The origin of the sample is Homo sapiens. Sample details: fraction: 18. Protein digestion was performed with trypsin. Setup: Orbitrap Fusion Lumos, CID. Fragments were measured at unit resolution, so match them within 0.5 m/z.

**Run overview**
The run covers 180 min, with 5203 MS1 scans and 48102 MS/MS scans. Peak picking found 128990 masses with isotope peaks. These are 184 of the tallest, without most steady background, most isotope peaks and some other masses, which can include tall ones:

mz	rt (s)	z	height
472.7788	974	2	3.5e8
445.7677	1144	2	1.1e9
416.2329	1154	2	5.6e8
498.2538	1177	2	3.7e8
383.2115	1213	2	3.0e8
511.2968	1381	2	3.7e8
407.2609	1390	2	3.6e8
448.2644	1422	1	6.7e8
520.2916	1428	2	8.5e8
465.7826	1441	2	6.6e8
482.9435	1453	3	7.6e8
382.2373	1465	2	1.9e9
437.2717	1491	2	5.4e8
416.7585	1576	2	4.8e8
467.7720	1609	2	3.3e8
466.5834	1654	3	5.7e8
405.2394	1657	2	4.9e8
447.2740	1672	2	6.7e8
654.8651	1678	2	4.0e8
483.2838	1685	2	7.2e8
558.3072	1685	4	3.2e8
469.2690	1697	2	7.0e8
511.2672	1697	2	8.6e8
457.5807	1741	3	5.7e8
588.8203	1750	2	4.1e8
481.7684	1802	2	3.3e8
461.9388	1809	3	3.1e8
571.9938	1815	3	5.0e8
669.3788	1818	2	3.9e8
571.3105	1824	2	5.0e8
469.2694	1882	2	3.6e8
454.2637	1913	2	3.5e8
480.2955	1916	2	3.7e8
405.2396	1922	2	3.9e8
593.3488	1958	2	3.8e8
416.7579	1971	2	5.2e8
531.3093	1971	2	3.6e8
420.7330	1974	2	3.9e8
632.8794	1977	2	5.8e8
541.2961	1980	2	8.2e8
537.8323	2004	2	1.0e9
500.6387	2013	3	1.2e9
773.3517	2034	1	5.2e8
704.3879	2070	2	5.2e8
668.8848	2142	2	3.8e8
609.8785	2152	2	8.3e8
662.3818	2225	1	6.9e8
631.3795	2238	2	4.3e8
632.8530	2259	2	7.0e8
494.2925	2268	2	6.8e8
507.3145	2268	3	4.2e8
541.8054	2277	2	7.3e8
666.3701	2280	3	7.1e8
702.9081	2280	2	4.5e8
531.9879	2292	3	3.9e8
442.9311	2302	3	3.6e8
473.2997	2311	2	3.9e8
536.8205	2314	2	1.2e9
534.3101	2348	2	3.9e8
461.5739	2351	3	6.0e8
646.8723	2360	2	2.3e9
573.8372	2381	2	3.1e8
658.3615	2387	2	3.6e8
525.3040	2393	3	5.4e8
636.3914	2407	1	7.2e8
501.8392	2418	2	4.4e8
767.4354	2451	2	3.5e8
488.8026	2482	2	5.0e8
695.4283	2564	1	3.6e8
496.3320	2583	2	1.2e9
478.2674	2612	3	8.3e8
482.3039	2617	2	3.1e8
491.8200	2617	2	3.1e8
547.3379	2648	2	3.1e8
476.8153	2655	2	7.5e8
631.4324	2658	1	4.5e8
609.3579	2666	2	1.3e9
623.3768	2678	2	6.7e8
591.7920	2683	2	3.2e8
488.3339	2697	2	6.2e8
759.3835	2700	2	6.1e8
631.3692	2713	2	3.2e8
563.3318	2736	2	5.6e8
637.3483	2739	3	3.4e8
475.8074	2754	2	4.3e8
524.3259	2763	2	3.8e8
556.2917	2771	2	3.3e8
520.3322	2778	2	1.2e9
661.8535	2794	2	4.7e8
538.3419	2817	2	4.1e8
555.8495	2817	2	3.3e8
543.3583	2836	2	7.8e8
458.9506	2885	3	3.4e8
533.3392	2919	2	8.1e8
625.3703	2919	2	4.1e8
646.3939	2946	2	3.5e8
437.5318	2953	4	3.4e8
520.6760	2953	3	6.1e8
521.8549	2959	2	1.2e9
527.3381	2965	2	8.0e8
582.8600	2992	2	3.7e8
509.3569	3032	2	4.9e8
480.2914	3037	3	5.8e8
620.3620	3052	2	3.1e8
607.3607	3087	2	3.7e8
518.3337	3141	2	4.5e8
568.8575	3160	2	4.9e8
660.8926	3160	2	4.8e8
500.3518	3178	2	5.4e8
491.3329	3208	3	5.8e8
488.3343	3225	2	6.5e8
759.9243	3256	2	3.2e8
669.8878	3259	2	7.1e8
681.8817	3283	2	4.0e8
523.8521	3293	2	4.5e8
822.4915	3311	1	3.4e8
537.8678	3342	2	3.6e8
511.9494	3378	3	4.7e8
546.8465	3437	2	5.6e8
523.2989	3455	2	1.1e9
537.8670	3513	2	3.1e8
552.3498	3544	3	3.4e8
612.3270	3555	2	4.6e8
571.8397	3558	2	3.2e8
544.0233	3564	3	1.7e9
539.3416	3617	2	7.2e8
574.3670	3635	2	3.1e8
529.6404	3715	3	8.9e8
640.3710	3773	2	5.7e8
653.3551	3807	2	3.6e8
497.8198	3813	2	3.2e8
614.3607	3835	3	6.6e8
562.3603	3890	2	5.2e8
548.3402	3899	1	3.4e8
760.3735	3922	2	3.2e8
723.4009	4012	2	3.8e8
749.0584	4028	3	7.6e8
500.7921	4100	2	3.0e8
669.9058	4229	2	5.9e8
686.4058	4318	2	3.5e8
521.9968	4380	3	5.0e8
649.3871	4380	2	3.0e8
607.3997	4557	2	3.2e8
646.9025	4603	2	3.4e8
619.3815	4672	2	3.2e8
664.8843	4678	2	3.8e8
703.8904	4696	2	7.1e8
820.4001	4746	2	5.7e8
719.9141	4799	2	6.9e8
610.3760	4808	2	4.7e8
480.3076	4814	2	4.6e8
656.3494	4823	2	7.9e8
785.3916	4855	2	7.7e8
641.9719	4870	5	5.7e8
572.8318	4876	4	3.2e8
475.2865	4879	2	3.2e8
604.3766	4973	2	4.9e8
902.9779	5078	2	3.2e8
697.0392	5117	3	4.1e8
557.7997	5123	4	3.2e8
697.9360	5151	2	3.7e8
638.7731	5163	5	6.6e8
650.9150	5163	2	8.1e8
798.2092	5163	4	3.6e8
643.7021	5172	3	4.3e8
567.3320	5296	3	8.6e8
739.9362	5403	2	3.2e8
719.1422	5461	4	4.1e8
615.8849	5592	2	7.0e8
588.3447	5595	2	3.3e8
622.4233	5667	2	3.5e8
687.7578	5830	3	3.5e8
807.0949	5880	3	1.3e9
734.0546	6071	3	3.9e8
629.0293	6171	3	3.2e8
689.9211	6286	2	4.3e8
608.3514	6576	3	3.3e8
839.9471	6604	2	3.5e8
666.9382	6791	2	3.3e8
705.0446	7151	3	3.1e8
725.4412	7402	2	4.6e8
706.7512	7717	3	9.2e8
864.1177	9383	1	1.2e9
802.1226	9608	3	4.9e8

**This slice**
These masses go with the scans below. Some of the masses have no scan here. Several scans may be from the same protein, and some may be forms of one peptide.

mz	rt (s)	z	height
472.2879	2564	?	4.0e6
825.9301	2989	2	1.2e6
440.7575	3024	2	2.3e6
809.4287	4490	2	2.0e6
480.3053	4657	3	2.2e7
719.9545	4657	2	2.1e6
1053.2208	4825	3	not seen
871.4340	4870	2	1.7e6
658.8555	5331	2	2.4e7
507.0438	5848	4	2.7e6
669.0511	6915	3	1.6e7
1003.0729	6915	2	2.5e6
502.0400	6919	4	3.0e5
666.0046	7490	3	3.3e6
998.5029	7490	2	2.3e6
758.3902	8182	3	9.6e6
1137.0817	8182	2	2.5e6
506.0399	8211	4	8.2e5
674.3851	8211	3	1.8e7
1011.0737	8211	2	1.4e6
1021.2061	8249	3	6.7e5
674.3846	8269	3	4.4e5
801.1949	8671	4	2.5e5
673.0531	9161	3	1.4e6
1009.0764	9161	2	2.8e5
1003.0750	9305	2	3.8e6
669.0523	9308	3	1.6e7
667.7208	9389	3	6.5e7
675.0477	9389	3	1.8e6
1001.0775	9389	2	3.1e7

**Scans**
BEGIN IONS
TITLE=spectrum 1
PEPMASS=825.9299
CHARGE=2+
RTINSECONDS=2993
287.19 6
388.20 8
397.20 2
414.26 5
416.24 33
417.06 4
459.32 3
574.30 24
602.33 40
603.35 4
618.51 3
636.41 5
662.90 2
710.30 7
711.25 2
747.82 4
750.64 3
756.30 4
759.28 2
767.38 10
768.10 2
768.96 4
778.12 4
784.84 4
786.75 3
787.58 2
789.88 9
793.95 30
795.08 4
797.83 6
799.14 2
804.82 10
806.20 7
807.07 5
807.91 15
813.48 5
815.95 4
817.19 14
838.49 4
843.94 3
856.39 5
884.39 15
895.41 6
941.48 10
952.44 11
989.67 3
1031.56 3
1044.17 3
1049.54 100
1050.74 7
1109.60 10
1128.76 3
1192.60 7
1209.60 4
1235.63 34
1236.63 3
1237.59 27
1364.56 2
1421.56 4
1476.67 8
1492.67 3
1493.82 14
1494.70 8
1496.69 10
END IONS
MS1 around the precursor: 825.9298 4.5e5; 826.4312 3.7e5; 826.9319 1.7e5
Peptide call: none found

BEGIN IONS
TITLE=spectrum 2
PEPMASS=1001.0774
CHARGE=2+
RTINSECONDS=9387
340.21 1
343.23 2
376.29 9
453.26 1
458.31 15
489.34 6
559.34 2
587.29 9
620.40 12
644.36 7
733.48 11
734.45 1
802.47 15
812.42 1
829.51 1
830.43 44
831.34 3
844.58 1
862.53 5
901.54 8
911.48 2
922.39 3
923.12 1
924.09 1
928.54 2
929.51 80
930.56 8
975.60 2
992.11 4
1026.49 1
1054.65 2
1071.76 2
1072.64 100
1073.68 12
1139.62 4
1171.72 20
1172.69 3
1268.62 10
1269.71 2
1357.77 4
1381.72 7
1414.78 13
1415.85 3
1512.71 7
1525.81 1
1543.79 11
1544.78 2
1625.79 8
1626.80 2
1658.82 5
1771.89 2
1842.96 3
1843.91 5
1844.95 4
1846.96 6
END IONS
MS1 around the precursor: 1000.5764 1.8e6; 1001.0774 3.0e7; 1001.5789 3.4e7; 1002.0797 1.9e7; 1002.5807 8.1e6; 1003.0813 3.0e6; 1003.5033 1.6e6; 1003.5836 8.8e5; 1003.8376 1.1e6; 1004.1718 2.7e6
Peptide call: [+229.1629]-LDEGWVPLEIMIK[+229.1629] [0.99]
From: Lupus La protein (SSB, P05455)
Peak annotations:
376.29,y1
489.34,y2
620.40,y3
733.48,y4
862.53,y5
975.60,y6
1072.64,y7
1171.72,y8
1357.77,y9
1414.78,y10
1543.79,y11
1658.82,y12
343.23,b1
458.31,b2
587.29,b3
644.36,b4
830.43,b5
929.51,b6
1026.49,b7
1139.62,b8
1268.62,b9
1381.72,b10
1512.71,b11
1625.79,b12
1054.65,y7-H2O
1525.81,y11-H2O
812.42,b5-H2O
911.48,b6-H2O
559.34,a3
802.47,a5
901.54,a6
992.11,precursor-H2O 2+
734.45,y4 13C
831.34,b5 13C
930.56,b6 13C
1073.68,y7 13C
1172.69,y8 13C
1269.71,b9 13C
1415.85,y10 13C
1544.78,y11 13C
1626.80,b12 13C

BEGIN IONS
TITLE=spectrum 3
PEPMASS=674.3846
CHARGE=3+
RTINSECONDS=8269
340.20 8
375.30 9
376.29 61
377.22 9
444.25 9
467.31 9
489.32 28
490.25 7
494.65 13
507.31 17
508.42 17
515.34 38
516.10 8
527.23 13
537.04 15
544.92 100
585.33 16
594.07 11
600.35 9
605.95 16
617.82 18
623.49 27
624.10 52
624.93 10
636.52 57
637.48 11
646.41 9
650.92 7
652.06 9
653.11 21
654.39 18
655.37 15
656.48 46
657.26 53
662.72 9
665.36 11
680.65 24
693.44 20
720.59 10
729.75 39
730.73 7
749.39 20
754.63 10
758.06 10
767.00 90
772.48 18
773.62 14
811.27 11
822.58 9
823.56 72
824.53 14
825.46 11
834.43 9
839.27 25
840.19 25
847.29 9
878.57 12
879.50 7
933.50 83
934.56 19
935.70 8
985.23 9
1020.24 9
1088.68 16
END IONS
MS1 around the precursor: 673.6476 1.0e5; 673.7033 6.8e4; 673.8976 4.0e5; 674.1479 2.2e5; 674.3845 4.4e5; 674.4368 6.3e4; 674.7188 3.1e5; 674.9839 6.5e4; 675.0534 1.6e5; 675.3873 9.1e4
Peptide call: [+229.1629]-LDEGW[+3.9949]VPLEIM[+15.9949]IK[+229.1629] [0.85]; something else [0.15]
From: Lupus La protein (SSB, P05455)
Peak annotations:
376.29,y1
489.32,y2
636.52,y3
749.39,y4
878.57,y5
1088.68,y7
544.92,y7 2+
840.19,y12 2+
834.43,b5
933.50,b6
467.31,b6 2+
693.44,b10 2+
767.00,b11 2+
823.56,b12 2+
758.06,b11-H2O 2+
377.22,y1 13C
490.25,y2 13C
637.48,y3 13C
879.50,y5 13C
934.56,b6 13C

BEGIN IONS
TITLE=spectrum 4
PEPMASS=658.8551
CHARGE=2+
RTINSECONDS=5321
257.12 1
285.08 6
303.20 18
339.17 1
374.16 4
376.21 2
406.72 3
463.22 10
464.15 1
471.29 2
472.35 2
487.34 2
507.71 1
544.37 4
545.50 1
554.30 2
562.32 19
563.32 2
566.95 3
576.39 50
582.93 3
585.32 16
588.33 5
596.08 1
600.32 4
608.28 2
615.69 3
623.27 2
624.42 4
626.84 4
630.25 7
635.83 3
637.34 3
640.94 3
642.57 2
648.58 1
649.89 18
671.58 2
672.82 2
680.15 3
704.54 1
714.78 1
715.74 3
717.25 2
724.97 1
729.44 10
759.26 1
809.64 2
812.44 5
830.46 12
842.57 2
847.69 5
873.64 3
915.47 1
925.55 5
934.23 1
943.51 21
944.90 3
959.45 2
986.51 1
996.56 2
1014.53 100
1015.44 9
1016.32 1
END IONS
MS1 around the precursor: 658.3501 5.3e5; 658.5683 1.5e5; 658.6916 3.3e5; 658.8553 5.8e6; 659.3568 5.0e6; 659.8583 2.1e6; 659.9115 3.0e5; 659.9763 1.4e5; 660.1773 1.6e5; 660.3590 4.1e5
Peptide call: [+229.1629]-QIEETLAHF [0.99]
From: Hexokinase-1 (HK1, P19367)
Peak annotations:
303.20,y2
374.16,y3
588.33,y5
959.45,y8
600.32,b3
729.44,b4
830.46,b5
943.51,b6
1014.53,b7
576.39,b8 2+
285.08,y2-H2O
812.44,b5-H2O
925.55,b6-H2O
996.56,b7-H2O
649.89,precursor-H2O 2+
1015.44,b7 13C

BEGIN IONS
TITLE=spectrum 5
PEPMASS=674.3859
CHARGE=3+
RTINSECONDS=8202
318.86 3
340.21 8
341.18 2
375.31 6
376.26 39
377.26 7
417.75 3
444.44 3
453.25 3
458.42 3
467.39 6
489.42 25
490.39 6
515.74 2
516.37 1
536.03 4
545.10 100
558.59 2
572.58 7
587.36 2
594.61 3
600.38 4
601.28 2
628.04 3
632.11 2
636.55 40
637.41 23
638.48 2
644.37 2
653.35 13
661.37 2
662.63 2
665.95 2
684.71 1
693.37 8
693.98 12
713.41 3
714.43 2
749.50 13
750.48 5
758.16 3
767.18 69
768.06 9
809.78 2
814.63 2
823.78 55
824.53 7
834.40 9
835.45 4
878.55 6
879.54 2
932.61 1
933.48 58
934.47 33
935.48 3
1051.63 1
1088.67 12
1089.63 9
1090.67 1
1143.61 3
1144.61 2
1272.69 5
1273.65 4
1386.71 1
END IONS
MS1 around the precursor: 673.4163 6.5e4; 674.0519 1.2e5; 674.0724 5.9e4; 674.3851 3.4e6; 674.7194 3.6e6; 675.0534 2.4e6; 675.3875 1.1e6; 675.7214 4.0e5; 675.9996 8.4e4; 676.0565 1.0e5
Same precursor as scan 3. The peaks in common include scan 3's b12 2+, y1, y2, y3, y4, y5, y7 and y7 2+.
Peptide call: [+229.1629]-LDEGW[+3.9949]VPLEIM[+15.9949]IK[+229.1629] [0.90]
From: Lupus La protein (SSB, P05455)
Peak annotations:
376.26,y1
489.42,y2
636.55,y3
318.86,y3 2+
749.50,y4
375.31,y4 2+
878.55,y5
1088.67,y7
545.10,y7 2+
594.61,y8 2+
587.36,b3
644.37,b4
834.40,b5
933.48,b6
467.39,b6 2+
515.74,b7 2+
1143.61,b8
572.58,b8 2+
1272.69,b9
693.37,b10 2+
767.18,b11 2+
823.78,b12 2+
536.03,y7-H2O 2+
628.04,b9-H2O 2+
814.63,b12-H2O 2+
377.26,y1 13C
490.39,y2 13C
750.48,y4 13C
835.45,b5 13C
879.54,y5 13C
934.47,b6 13C
1089.63,y7 13C
1144.61,b8 13C
1273.65,b9 13C

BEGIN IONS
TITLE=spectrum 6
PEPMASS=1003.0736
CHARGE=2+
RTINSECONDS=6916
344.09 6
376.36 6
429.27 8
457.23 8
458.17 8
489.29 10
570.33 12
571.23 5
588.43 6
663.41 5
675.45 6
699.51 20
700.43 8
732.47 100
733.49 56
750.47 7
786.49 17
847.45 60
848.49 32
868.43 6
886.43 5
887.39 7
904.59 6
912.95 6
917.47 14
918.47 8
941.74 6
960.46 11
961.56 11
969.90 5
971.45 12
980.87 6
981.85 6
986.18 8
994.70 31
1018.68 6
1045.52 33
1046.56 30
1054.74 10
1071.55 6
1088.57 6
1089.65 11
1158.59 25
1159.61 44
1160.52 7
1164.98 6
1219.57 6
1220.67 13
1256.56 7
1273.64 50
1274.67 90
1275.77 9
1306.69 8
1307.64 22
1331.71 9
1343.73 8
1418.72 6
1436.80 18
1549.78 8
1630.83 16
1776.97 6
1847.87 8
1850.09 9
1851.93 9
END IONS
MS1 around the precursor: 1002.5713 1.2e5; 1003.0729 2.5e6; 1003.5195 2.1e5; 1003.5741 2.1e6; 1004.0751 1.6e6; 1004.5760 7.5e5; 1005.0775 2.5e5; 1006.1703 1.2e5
Peptide call: [+229.1629]-NLIESMQIN[+0.9840]GSVLK[+229.1629] [0.99]
From: Trifunctional purine biosynthetic protein adenosine-3 (GART, P22102)
Peak annotations:
376.36,y1
489.29,y2
588.43,y3
675.45,y4
732.47,y5
847.45,y6
960.46,y7
1088.57,y8
1219.57,y9
1306.69,y10
344.09,b1
457.23,b2
570.33,b3
699.51,b4
786.49,b5
917.47,b6
1045.52,b7
1158.59,b8
1273.64,b9
1071.55,y8-NH3
1418.72,y11-NH3
1256.56,b9-NH3
429.27,a2
571.23,b3 13C
700.43,b4 13C
733.49,y5 13C
848.49,y6 13C
918.47,b6 13C

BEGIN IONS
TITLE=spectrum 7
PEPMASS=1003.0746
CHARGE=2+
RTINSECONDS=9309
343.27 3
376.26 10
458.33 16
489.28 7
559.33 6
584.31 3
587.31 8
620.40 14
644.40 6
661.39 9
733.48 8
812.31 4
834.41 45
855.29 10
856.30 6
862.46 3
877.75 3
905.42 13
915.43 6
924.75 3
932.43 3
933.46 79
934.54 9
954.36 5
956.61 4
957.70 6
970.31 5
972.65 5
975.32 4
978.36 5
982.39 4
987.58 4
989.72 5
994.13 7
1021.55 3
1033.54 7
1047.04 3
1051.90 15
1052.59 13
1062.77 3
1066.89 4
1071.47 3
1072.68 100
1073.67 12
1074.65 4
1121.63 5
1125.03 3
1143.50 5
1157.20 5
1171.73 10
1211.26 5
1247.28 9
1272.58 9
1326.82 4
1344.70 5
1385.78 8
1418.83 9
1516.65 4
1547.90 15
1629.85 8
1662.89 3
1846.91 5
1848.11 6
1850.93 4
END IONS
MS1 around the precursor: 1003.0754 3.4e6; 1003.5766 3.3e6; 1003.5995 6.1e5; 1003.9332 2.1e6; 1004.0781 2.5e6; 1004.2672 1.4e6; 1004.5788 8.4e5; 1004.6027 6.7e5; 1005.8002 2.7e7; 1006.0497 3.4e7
Relative to scan 2, the neutral mass is about 3.99 Da heavier. The peaks in common include scan 2's b4, y1, y2, y3, y4, y5, y7 and y8. Moved by the same mass: scan 2's b5 to 834.41, b6 to 933.46, b8 to 1143.50, b9 to 1272.58, b10 to 1385.78.
Peptide call: [+229.1629]-LDEGW[+3.9949]VPLEIMIK[+229.1629] [0.90]
From: Lupus La protein (SSB, P05455)
Peak annotations:
376.26,y1
489.28,y2
620.40,y3
733.48,y4
862.46,y5
1072.68,y7
1171.73,y8
1418.83,y10
1547.90,y11
1662.89,y12
343.27,b1
458.33,b2
587.31,b3
644.40,b4
834.41,b5
933.46,b6
1143.50,b8
1272.58,b9
1385.78,b10
1516.65,b11
1629.85,b12
957.70,y6-H2O
1344.70,y9-NH3
915.43,b6-H2O
559.33,a3
905.42,a6
994.13,precursor-H2O 2+
934.54,b6 13C
1073.67,y7 13C

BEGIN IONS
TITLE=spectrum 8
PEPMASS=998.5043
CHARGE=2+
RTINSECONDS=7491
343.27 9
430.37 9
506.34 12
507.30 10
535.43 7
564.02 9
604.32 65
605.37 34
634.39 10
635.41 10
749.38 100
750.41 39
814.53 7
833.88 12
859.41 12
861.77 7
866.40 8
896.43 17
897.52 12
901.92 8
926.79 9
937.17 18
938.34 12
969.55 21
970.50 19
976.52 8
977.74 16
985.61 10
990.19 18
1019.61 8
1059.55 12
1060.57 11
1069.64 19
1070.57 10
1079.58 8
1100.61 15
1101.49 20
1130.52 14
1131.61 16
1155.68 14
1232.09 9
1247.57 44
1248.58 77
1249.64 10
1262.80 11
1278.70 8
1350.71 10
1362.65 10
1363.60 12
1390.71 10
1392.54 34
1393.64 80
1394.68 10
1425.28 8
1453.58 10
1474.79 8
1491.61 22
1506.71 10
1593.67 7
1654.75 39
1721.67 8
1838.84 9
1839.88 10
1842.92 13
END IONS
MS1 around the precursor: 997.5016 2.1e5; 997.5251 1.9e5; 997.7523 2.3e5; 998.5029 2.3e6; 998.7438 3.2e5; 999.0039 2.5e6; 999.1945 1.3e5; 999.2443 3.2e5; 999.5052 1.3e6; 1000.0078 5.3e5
Peptide call: [+229.1629]-LYQDFYAFDLSGATR [0.99]
From: Integrator complex assembly factor WDR73 (WDR73, Q6P4I2)
Peak annotations:
604.32,y6
866.40,y8
1100.61,y10
1247.57,y11
1362.65,y12
343.27,b1
506.34,b2
634.39,b3
749.38,b4
896.43,b5
1059.55,b6
1130.52,b7
1392.54,b9
605.37,y6 13C
750.41,b4 13C
897.52,b5 13C

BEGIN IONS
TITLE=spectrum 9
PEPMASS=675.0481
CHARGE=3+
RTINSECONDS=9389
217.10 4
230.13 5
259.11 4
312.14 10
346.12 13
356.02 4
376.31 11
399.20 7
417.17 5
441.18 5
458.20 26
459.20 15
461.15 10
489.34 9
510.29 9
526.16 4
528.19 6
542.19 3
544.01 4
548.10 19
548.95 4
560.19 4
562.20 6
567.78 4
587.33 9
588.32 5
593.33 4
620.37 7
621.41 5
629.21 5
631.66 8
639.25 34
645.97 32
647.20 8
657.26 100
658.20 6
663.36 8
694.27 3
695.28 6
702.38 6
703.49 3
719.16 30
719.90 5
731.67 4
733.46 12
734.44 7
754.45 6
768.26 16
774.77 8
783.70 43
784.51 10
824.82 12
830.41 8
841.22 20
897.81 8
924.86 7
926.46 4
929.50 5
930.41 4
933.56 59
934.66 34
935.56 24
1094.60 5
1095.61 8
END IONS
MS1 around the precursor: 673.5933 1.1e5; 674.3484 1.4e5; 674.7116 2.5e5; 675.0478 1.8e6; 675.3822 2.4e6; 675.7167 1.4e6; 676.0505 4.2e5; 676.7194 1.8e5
Relative to scan 2, this peptide measures about 21.98 Da heavier. The peaks in common include that scan's b2, b3, b5, b6, y1, y2, y3 and y4. Shifted by that mass: that scan's y7 to 1094.60.
Peptide call: [+229.1629]-LDEGWVPLEIMIK[+229.1629] with a sodium ion in place of a proton (+21.982 Da) (unlocalised) [0.90]
From: Lupus La protein (SSB, P05455)
Peak annotations:
376.31,y1
489.34,y2
620.37,y3
733.46,y4
1094.60,y7
548.10,y7 2+
719.16,y10 2+
783.70,y11 2+
841.22,y12 2+
458.20,b2
587.33,b3
830.41,b5
929.50,b6
645.97,b9 2+
702.38,b10 2+
768.26,b11 2+
824.82,b12 2+
734.44,y4 13C
930.41,b6 13C

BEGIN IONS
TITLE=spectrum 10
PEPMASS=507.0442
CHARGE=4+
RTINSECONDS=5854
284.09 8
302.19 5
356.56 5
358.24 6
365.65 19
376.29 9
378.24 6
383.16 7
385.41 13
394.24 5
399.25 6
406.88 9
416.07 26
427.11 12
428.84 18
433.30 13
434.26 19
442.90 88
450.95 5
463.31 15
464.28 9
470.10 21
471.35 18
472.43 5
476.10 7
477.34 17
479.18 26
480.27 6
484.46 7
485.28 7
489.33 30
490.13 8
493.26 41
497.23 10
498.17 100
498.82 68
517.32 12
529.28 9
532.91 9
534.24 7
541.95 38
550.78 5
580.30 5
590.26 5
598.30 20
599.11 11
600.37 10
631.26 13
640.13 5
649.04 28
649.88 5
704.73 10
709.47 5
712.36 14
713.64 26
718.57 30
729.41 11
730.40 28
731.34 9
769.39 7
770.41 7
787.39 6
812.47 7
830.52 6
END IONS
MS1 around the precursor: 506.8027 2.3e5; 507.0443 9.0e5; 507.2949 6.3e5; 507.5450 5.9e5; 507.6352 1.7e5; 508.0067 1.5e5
Compared with scan 4, the neutral mass is about 708.45 Da heavier. The peaks in common include that scan's b3, b4 and b5.
Peptide call: [+229.1629]-QIEETLAHFHLTK[+229.1629] [0.90]
From: Hexokinase-1 (HK1, P19367)
Peak annotations:
376.29,y1
477.34,y2
590.26,y3
541.95,y7 2+
598.30,y8 2+
649.04,y9 2+
713.64,y10 2+
471.35,b2
600.37,b3
729.41,b4
830.52,b5
718.57,b10 2+
712.36,b4-NH3
812.47,b5-H2O
498.82,b7-H2O 2+

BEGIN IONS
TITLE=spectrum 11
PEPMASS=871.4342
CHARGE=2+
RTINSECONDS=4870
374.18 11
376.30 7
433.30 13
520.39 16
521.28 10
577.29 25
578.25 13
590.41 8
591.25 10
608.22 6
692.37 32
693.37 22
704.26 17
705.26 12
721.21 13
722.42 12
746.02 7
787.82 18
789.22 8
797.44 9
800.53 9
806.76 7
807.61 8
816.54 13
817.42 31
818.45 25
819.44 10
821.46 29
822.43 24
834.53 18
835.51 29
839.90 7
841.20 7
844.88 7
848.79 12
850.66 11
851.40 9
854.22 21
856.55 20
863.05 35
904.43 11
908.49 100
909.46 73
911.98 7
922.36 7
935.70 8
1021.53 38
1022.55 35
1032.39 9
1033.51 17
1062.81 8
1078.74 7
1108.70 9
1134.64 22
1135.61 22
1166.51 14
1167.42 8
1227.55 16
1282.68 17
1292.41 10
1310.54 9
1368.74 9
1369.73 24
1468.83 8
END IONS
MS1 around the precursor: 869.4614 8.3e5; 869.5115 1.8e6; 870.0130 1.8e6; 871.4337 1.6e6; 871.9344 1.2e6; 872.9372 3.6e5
Peptide call: C[+57.0215]NVSFLLSEDGSGK[+229.1629] [0.99]
From: Hexokinase-1 (HK1, P19367)
Peak annotations:
376.30,y1
433.30,y2
520.39,y3
577.29,y4
692.37,y5
821.46,y6
908.49,y7
1021.53,y8
1134.64,y9
1368.74,y11
374.18,b3
608.22,b5
721.21,b6
834.53,b7
590.41,b5-H2O
591.25,b5-NH3
704.26,b6-NH3
817.42,b7-NH3
904.43,b8-NH3
1033.51,b9-NH3
909.46,y7 13C

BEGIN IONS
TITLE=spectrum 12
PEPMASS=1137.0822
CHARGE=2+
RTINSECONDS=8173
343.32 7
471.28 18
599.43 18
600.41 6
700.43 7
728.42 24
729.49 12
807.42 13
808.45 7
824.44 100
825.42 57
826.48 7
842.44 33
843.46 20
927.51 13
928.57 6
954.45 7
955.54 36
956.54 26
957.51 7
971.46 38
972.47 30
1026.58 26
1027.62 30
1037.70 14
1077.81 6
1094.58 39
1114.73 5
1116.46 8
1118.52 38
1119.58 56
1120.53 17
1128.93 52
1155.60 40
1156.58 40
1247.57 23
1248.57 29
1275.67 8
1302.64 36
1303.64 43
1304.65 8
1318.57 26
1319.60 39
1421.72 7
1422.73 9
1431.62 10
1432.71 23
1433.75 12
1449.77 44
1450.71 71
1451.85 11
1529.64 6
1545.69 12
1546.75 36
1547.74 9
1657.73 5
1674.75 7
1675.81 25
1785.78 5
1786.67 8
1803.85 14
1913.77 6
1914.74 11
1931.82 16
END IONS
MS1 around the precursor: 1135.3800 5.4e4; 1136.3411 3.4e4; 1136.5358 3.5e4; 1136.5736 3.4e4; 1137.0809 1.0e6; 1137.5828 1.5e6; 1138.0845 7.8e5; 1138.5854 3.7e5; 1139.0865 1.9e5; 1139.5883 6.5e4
Peptide call: [+229.1629]-LQQENLAEFFPQNYFR [0.99]
From: Telomere length regulation protein TEL2 homolog (TELO2, Q9Y4R8)
Peak annotations:
971.46,y7
1118.52,y8
1247.57,y9
1318.57,y10
1431.62,y11
1545.69,y12
1674.75,y13
343.32,b1
471.28,b2
728.42,b4
842.44,b5
955.54,b6
1026.58,b7
1155.60,b8
1302.64,b9
1449.77,b10
1546.75,b11
807.42,y6-NH3
954.45,y7-NH3
1785.78,y14-NH3
1913.77,y15-NH3
1432.71,b10-NH3
1529.64,b11-NH3
700.43,a4
927.51,a6
1421.72,a10
599.43,b3 or y4
824.44,y6 or b5-H2O
1128.93,precursor-NH3 2+
729.49,b4 13C
808.45,y6-NH3 13C
843.46,b5 13C
956.54,b6 13C
972.47,y7 13C
1433.75,b10-NH3 13C
1547.74,b11 13C

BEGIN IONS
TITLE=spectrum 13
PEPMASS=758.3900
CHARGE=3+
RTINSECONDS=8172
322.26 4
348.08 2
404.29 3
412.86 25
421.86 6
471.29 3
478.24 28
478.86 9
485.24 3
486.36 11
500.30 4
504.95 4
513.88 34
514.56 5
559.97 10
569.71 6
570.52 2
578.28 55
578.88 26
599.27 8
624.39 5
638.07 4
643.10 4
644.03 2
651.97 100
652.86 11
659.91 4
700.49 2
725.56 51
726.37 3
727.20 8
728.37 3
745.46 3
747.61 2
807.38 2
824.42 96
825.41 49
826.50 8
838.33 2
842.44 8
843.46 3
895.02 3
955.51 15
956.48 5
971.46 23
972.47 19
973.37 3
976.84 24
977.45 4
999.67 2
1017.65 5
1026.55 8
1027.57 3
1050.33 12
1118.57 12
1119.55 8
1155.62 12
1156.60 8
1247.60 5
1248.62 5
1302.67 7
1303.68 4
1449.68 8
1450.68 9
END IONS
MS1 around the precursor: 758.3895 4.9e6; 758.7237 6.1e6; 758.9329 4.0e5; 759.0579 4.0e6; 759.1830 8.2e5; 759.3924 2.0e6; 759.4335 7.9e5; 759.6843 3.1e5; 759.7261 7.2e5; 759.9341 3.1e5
The same neutral mass as scan 12, at another charge and at about the same time. The peaks in common include that scan's b6, b7, b8, b9, b10, y7, y8 and y9.
Peptide call: [+229.1629]-LQQENLAEFFPQNYFR [0.99]
From: Telomere length regulation protein TEL2 homolog (TELO2, Q9Y4R8)
Peak annotations:
322.26,y2
485.24,y3
599.27,y4
727.20,y5
824.42,y6
412.86,y6 2+
971.46,y7
486.36,y7 2+
1118.57,y8
559.97,y8 2+
1247.60,y9
624.39,y9 2+
659.91,y10 2+
471.29,b2
842.44,b5
955.51,b6
478.24,b6 2+
1026.55,b7
513.88,b7 2+
1155.62,b8
578.28,b8 2+
1302.67,b9
651.97,b9 2+
1449.68,b10
725.56,b10 2+
895.02,b13 2+
976.84,b14 2+
1050.33,b15 2+
807.38,y6-NH3
825.41,y6 13C
843.46,b5 13C
956.48,b6 13C
1027.57,b7 13C
1119.55,y8 13C
1156.60,b8 13C
1303.68,b9 13C
1450.68,b10 13C

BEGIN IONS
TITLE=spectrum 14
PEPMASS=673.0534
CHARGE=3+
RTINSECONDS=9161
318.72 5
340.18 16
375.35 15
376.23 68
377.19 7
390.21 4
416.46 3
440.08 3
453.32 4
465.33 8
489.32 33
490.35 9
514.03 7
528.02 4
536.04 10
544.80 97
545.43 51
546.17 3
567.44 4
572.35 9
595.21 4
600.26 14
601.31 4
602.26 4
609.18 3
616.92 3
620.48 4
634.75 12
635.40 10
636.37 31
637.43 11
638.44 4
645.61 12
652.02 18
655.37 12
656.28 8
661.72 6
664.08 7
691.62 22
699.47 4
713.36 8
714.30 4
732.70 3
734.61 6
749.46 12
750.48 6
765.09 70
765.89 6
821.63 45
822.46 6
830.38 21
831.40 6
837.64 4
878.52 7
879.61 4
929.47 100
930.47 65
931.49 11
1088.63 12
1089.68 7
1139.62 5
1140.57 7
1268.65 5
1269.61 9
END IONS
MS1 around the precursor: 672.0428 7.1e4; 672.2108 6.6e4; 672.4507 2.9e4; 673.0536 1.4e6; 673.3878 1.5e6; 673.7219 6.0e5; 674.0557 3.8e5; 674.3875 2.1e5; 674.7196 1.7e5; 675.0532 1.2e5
Against scan 3, the neutral mass is about 3.99 Da lighter. Shared peaks include that scan's y1, y2, y3, y4, y5, y7 and y7 2+. Shifted by that mass, divided by the ion's charge: scan 3's b5 to 830.38, b6 to 929.47, b6 2+ to 465.33, b10 2+ to 691.62, b11 2+ to 765.09.
Peptide call: [+229.1629]-LDEGWVPLEIM[+15.9949]IK[+229.1629] [0.99]
From: Lupus La protein (SSB, P05455)
Peak annotations:
376.23,y1
489.32,y2
636.37,y3
318.72,y3 2+
749.46,y4
375.35,y4 2+
878.52,y5
1088.63,y7
544.80,y7 2+
830.38,b5
929.47,b6
465.33,b6 2+
1139.62,b8
1268.65,b9
634.75,b9 2+
691.62,b10 2+
765.09,b11 2+
821.63,b12 2+
536.04,y7-H2O 2+
377.19,y1 13C
490.35,y2 13C
637.43,y3 13C
750.48,y4 13C
831.40,b5 13C
879.61,y5 13C
930.47,b6 13C
1089.68,y7 13C

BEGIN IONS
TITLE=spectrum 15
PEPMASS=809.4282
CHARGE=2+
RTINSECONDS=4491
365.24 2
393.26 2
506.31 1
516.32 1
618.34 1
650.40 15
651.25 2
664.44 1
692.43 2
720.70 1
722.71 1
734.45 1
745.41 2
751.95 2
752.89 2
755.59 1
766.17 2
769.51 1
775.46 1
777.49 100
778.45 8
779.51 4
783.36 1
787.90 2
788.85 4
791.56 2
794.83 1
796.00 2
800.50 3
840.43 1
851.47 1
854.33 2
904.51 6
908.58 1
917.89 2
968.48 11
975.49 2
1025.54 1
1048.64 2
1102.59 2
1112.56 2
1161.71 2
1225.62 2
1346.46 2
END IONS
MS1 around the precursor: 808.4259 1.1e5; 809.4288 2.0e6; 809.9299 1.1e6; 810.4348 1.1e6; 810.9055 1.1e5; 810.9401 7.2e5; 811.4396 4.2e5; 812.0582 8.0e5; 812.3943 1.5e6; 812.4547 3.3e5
Peptide call: [+229.1629]-YLGEM[+15.9949]EPPALPR [0.99]
From: Telomere length regulation protein TEL2 homolog (TELO2, Q9Y4R8)
Peak annotations:
650.40,y6
393.26,b1
968.48,b6
365.24,a1
800.50,precursor-H2O 2+
651.25,y6 13C

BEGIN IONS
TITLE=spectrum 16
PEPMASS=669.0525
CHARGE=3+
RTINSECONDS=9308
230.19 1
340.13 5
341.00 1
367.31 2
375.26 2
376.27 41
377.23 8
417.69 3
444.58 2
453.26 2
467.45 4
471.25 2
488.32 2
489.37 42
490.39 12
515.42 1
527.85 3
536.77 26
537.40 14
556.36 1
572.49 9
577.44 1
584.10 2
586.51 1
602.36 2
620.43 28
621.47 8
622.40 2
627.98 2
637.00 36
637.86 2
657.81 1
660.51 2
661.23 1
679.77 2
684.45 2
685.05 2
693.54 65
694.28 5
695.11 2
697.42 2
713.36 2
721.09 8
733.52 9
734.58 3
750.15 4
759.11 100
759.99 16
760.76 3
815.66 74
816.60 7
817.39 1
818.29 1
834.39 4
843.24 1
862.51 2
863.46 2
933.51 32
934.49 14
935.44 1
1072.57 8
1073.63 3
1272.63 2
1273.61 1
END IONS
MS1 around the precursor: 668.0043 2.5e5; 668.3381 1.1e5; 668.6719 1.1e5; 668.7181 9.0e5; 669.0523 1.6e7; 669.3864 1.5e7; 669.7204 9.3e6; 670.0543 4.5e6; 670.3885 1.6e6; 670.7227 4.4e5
Same neutral mass as scan 7, in a different charge state and at about the same time. Shared peaks include scan 7's b6, b9, y1, y2, y3, y4, y5 and y7.
Peptide call: [+229.1629]-LDEGW[+3.9949]VPLEIMIK[+229.1629] [0.80]; something else [0.20]
From: Lupus La protein (SSB, P05455), if the peptide is right
Peak annotations:
376.27,y1
489.37,y2
620.43,y3
733.52,y4
367.31,y4 2+
862.51,y5
1072.57,y7
536.77,y7 2+
834.39,b5
933.51,b6
467.45,b6 2+
572.49,b8 2+
1272.63,b9
637.00,b9 2+
693.54,b10 2+
759.11,b11 2+
815.66,b12 2+
527.85,y7-H2O 2+
627.98,b9-H2O 2+
750.15,b11-H2O 2+
377.23,y1 13C
490.39,y2 13C
621.47,y3 13C
734.58,y4 13C
934.49,b6 13C
1073.63,y7 13C
1273.61,b9 13C

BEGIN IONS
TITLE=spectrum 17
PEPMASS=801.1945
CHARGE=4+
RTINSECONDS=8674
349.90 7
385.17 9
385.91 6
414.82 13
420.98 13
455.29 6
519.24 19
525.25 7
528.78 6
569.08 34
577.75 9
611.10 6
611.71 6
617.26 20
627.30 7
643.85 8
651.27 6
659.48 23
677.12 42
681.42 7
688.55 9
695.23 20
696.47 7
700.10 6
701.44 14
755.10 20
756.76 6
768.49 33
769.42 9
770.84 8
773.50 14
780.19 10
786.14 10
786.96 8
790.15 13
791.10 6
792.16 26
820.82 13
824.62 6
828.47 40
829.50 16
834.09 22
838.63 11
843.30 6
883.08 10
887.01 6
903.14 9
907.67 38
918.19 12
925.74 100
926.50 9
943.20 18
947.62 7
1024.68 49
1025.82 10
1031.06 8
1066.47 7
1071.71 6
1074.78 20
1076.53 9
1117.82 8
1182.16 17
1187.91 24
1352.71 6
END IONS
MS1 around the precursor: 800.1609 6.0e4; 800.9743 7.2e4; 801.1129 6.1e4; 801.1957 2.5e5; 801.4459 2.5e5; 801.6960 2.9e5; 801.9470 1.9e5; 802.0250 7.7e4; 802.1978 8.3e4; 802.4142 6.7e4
Peptide call: [+229.1629]-LAAAAAAAQSVYAFSARPLAGGEPVSLGSLR [0.90]
From: Glutathione peroxidase 1 (GPX1, P07203)
Peak annotations:
828.47,y8
414.82,y8 2+
1071.71,y11
1352.71,y14
677.12,y14 2+
755.10,y15 2+
834.09,y17 2+
907.67,y18 2+
943.20,y19 2+
1024.68,y20 2+
1117.82,y22 2+
883.08,y27 3+
627.30,b5
420.98,b8 2+
659.48,b12 2+
768.49,b14 2+
925.74,b17 2+
1031.06,b19 2+
1187.91,b23 2+
838.63,b16-H2O 2+
829.50,y8 13C

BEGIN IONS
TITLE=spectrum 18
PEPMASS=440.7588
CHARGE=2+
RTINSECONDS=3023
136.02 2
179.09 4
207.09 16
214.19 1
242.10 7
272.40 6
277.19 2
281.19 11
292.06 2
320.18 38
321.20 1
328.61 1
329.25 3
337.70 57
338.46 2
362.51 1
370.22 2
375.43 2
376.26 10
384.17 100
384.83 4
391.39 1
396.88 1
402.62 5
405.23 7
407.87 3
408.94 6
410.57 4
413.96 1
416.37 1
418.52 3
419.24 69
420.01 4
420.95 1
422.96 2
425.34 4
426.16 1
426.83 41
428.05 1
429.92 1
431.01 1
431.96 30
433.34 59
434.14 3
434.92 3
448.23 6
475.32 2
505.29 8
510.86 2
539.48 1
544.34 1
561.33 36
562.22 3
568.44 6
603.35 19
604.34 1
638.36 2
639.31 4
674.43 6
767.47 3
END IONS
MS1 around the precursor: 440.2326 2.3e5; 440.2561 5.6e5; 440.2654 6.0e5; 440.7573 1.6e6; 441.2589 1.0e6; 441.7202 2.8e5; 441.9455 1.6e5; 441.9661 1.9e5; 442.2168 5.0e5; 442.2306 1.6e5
Peptide call: no confident match

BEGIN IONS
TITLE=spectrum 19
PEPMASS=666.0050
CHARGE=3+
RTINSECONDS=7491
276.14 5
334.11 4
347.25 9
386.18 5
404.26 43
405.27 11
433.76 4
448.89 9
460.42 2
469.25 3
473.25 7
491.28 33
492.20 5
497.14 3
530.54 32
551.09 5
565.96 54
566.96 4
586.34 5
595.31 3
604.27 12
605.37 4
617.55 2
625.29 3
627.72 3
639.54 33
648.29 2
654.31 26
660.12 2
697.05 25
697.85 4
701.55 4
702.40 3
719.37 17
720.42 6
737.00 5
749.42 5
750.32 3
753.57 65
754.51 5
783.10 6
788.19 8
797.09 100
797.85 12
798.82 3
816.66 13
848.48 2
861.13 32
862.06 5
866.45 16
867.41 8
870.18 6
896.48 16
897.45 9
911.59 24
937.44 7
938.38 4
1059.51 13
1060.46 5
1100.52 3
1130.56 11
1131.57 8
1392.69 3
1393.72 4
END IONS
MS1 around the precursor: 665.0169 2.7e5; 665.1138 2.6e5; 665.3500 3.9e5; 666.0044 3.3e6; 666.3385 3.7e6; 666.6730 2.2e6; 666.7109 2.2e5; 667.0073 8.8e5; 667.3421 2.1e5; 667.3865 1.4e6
Same neutral mass as scan 8, in a different charge state and at about the same time. Shared peaks include scan 8's b4, b5, b6, b7, b9, y6, y8 and y10.
Peptide call: [+229.1629]-LYQDFYAFDLSGATR [0.99]
From: Integrator complex assembly factor WDR73 (WDR73, Q6P4I2)
Peak annotations:
276.14,y2
347.25,y3
404.26,y4
491.28,y5
604.27,y6
719.37,y7
866.45,y8
433.76,y8 2+
937.44,y9
469.25,y9 2+
1100.52,y10
749.42,b4
896.48,b5
448.89,b5 2+
1059.51,b6
530.54,b6 2+
1130.56,b7
565.96,b7 2+
639.54,b8 2+
1392.69,b9
697.05,b9 2+
753.57,b10 2+
797.09,b11 2+
861.13,b13 2+
911.59,b14 2+
386.18,y4-H2O
473.25,y5-H2O
586.34,y6-H2O
848.48,y8-H2O
816.66,b12-H2O 2+
405.27,y4 13C
492.20,y5 13C
605.37,y6 13C
720.42,y7 13C
750.32,b4 13C
867.41,y8 13C
897.45,b5 13C
938.38,y9 13C
1060.46,b6 13C
1131.57,b7 13C

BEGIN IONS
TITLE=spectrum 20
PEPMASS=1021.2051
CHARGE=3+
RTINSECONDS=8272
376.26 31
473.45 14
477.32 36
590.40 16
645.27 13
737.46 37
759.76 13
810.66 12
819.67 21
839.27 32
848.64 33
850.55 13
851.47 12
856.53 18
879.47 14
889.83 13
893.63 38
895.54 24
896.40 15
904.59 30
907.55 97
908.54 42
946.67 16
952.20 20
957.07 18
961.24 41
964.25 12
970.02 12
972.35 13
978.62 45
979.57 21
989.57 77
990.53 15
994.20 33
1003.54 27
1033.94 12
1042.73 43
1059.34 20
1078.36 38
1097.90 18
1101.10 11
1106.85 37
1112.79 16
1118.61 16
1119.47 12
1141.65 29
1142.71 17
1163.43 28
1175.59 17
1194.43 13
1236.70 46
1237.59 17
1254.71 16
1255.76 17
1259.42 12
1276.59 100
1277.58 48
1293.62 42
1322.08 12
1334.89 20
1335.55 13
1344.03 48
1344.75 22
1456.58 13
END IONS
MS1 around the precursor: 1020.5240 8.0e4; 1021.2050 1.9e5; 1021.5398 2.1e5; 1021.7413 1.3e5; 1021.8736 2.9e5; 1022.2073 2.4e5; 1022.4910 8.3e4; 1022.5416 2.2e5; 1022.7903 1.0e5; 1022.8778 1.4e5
Peptide call: [+229.1629]-TVDGMQQEGTPYTGILYAGIM[+15.9949]LTK[+229.1629] [0.99]
From: Trifunctional purine biosynthetic protein adenosine-3 (GART, P22102)
Peak annotations:
376.26,y1
477.32,y2
590.40,y3
737.46,y4
850.55,y5
907.55,y6
978.62,y7
1141.65,y8
1254.71,y9
893.63,y14 2+
1101.10,y18 2+
1259.42,y21 2+
989.57,b7
1118.61,b8
1175.59,b9
1276.59,b10
819.67,b13 2+
904.59,b15 2+
961.24,b16 2+
1042.73,b17 2+
1078.36,b18 2+
1106.85,b19 2+
1163.43,b20 2+
1236.70,b21 2+
1293.62,b22 2+
1344.03,b23 2+
895.54,b15-H2O 2+
952.20,b16-H2O 2+
1334.89,b23-H2O 2+
908.54,y6 13C
979.57,y7 13C
990.53,b7 13C
1119.47,b8 13C
1142.71,y8 13C
1277.58,b10 13C

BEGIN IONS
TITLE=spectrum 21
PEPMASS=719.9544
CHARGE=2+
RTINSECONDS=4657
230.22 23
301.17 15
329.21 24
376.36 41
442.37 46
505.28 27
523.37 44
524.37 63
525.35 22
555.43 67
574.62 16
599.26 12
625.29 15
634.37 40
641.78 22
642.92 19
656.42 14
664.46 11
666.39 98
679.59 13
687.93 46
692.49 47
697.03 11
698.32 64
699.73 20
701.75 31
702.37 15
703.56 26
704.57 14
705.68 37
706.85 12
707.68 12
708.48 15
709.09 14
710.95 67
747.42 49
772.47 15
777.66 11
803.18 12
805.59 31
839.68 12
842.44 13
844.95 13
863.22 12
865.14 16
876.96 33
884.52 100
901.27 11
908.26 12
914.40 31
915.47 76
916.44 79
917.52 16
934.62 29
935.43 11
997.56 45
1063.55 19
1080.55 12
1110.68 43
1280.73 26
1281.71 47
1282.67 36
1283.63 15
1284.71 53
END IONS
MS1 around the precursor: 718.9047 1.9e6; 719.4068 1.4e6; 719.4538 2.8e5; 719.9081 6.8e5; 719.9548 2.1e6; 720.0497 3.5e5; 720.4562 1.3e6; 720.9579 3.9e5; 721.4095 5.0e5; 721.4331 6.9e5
Peptide call: [+229.1629]-VLLHLEEK[+229.1629] [0.99]
From: Telomere length regulation protein TEL2 homolog (TELO2, Q9Y4R8)
Peak annotations:
376.36,y1
505.28,y2
634.37,y3
747.42,y4
884.52,y5
997.56,y6
1110.68,y7
329.21,b1
442.37,b2
555.43,b3
692.49,b4
805.59,b5
934.62,b6
1063.55,b7
301.17,a1
664.46,a4
710.95,precursor-H2O 2+
935.43,b6 13C

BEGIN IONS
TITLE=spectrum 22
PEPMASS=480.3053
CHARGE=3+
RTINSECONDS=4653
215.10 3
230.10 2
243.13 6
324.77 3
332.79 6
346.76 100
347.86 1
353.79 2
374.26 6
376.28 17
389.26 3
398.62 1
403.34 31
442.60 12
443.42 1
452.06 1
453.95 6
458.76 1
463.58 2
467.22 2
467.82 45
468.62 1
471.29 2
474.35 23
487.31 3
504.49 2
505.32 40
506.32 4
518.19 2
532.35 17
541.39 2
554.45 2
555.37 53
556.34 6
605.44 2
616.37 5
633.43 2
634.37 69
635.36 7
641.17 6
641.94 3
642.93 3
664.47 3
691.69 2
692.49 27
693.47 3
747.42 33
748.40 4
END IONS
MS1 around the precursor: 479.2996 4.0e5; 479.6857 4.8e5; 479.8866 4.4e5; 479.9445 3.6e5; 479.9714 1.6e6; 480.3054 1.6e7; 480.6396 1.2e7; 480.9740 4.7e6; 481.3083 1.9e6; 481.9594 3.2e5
Same neutral mass as scan 21, at another charge and at about the same time. The peaks in common include that scan's b3, b4, y1, y2, y3 and y4.
Peptide call: [+229.1629]-VLLHLEEK[+229.1629] [0.99]
From: Telomere length regulation protein TEL2 homolog (TELO2, Q9Y4R8)
Peak annotations:
376.28,y1
505.32,y2
634.37,y3
747.42,y4
374.26,y4 2+
442.60,y5 2+
555.37,b3
692.49,b4
346.76,b4 2+
403.34,b5 2+
467.82,b6 2+
532.35,b7 2+
487.31,y2-H2O
616.37,y3-H2O
474.35,precursor-H2O 3+
506.32,y2 13C
556.34,b3 13C
635.36,y3 13C
693.47,b4 13C
748.40,y4 13C

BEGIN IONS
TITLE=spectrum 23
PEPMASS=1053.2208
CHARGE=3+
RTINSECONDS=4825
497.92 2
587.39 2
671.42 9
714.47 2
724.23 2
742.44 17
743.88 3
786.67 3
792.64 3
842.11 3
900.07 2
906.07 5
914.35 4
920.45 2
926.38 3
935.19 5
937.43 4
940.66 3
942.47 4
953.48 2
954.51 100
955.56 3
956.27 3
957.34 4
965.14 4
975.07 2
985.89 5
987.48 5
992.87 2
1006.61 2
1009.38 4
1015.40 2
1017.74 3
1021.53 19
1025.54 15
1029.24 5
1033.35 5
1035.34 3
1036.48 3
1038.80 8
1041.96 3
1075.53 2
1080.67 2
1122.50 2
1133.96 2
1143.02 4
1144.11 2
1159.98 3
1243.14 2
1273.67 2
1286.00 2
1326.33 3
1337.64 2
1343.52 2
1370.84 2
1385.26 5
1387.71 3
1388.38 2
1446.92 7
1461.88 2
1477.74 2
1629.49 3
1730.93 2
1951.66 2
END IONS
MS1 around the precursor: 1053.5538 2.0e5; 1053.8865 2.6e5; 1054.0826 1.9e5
Peptide call: no reliable match

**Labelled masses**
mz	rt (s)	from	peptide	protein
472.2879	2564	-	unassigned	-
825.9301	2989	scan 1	unassigned	-
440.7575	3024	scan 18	unassigned	-
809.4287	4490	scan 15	[+229.1629]-YLGEM[+15.9949]EPPALPR	TELO2
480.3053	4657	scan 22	[+229.1629]-VLLHLEEK[+229.1629]	TELO2
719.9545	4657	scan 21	[+229.1629]-VLLHLEEK[+229.1629]	TELO2
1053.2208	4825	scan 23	unassigned	-
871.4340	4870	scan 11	C[+57.0215]NVSFLLSEDGSGK[+229.1629]	HK1
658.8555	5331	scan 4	[+229.1629]-QIEETLAHF	HK1
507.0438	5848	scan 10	[+229.1629]-QIEETLAHFHLTK[+229.1629]	HK1
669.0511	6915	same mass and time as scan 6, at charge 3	[+229.1629]-NLIESMQIN[+0.9840]GSVLK[+229.1629]	GART
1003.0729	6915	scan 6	[+229.1629]-NLIESMQIN[+0.9840]GSVLK[+229.1629]	GART
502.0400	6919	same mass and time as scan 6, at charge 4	[+229.1629]-NLIESMQIN[+0.9840]GSVLK[+229.1629]	GART
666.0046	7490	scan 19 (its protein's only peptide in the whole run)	[+229.1629]-LYQDFYAFDLSGATR	WDR73 (rests on one peptide)
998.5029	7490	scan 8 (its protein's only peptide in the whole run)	[+229.1629]-LYQDFYAFDLSGATR	WDR73 (rests on one peptide)
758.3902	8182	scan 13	[+229.1629]-LQQENLAEFFPQNYFR	TELO2
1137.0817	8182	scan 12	[+229.1629]-LQQENLAEFFPQNYFR	TELO2
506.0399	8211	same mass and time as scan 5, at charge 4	[+229.1629]-LDEGW[+3.9949]VPLEIM[+15.9949]IK[+229.1629]	SSB
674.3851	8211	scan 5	[+229.1629]-LDEGW[+3.9949]VPLEIM[+15.9949]IK[+229.1629]	SSB
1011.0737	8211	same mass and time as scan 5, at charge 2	[+229.1629]-LDEGW[+3.9949]VPLEIM[+15.9949]IK[+229.1629]	SSB
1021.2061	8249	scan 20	[+229.1629]-TVDGMQQEGTPYTGILYAGIM[+15.9949]LTK[+229.1629]	GART
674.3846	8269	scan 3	[+229.1629]-LDEGW[+3.9949]VPLEIM[+15.9949]IK[+229.1629]	SSB
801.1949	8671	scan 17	[+229.1629]-LAAAAAAAQSVYAFSARPLAGGEPVSLGSLR	GPX1
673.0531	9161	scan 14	[+229.1629]-LDEGWVPLEIM[+15.9949]IK[+229.1629]	SSB
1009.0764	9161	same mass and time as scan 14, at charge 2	[+229.1629]-LDEGWVPLEIM[+15.9949]IK[+229.1629]	SSB
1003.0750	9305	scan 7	[+229.1629]-LDEGW[+3.9949]VPLEIMIK[+229.1629]	SSB
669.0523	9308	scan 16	[+229.1629]-LDEGW[+3.9949]VPLEIMIK[+229.1629] (uncertain)	SSB, if the peptide is right
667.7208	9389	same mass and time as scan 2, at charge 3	[+229.1629]-LDEGWVPLEIMIK[+229.1629]	SSB
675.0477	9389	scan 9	[+229.1629]-LDEGWVPLEIMIK[+229.1629] with a sodium ion in place of a proton (+21.982 Da) (unlocalised)	SSB
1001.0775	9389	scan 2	[+229.1629]-LDEGWVPLEIMIK[+229.1629]	SSB

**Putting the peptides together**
- Scans 4, 10 and 11: 3 peptides of Hexokinase-1 (HK1, P19367). These scans cover residues 469-481 and 886-899 of its 917 residues.
- Scans 6 and 20: 2 peptides of Trifunctional purine biosynthetic protein adenosine-3 (GART, P22102). These scans cover residues 258-281 and 780-793 of its 1010 residues.
- Scans 12, 13, 15, 21 and 22: 3 peptides of Telomere length regulation protein TEL2 homolog (TELO2, Q9Y4R8). These scans cover residues 38-49, 171-186 and 559-566 of its 837 residues.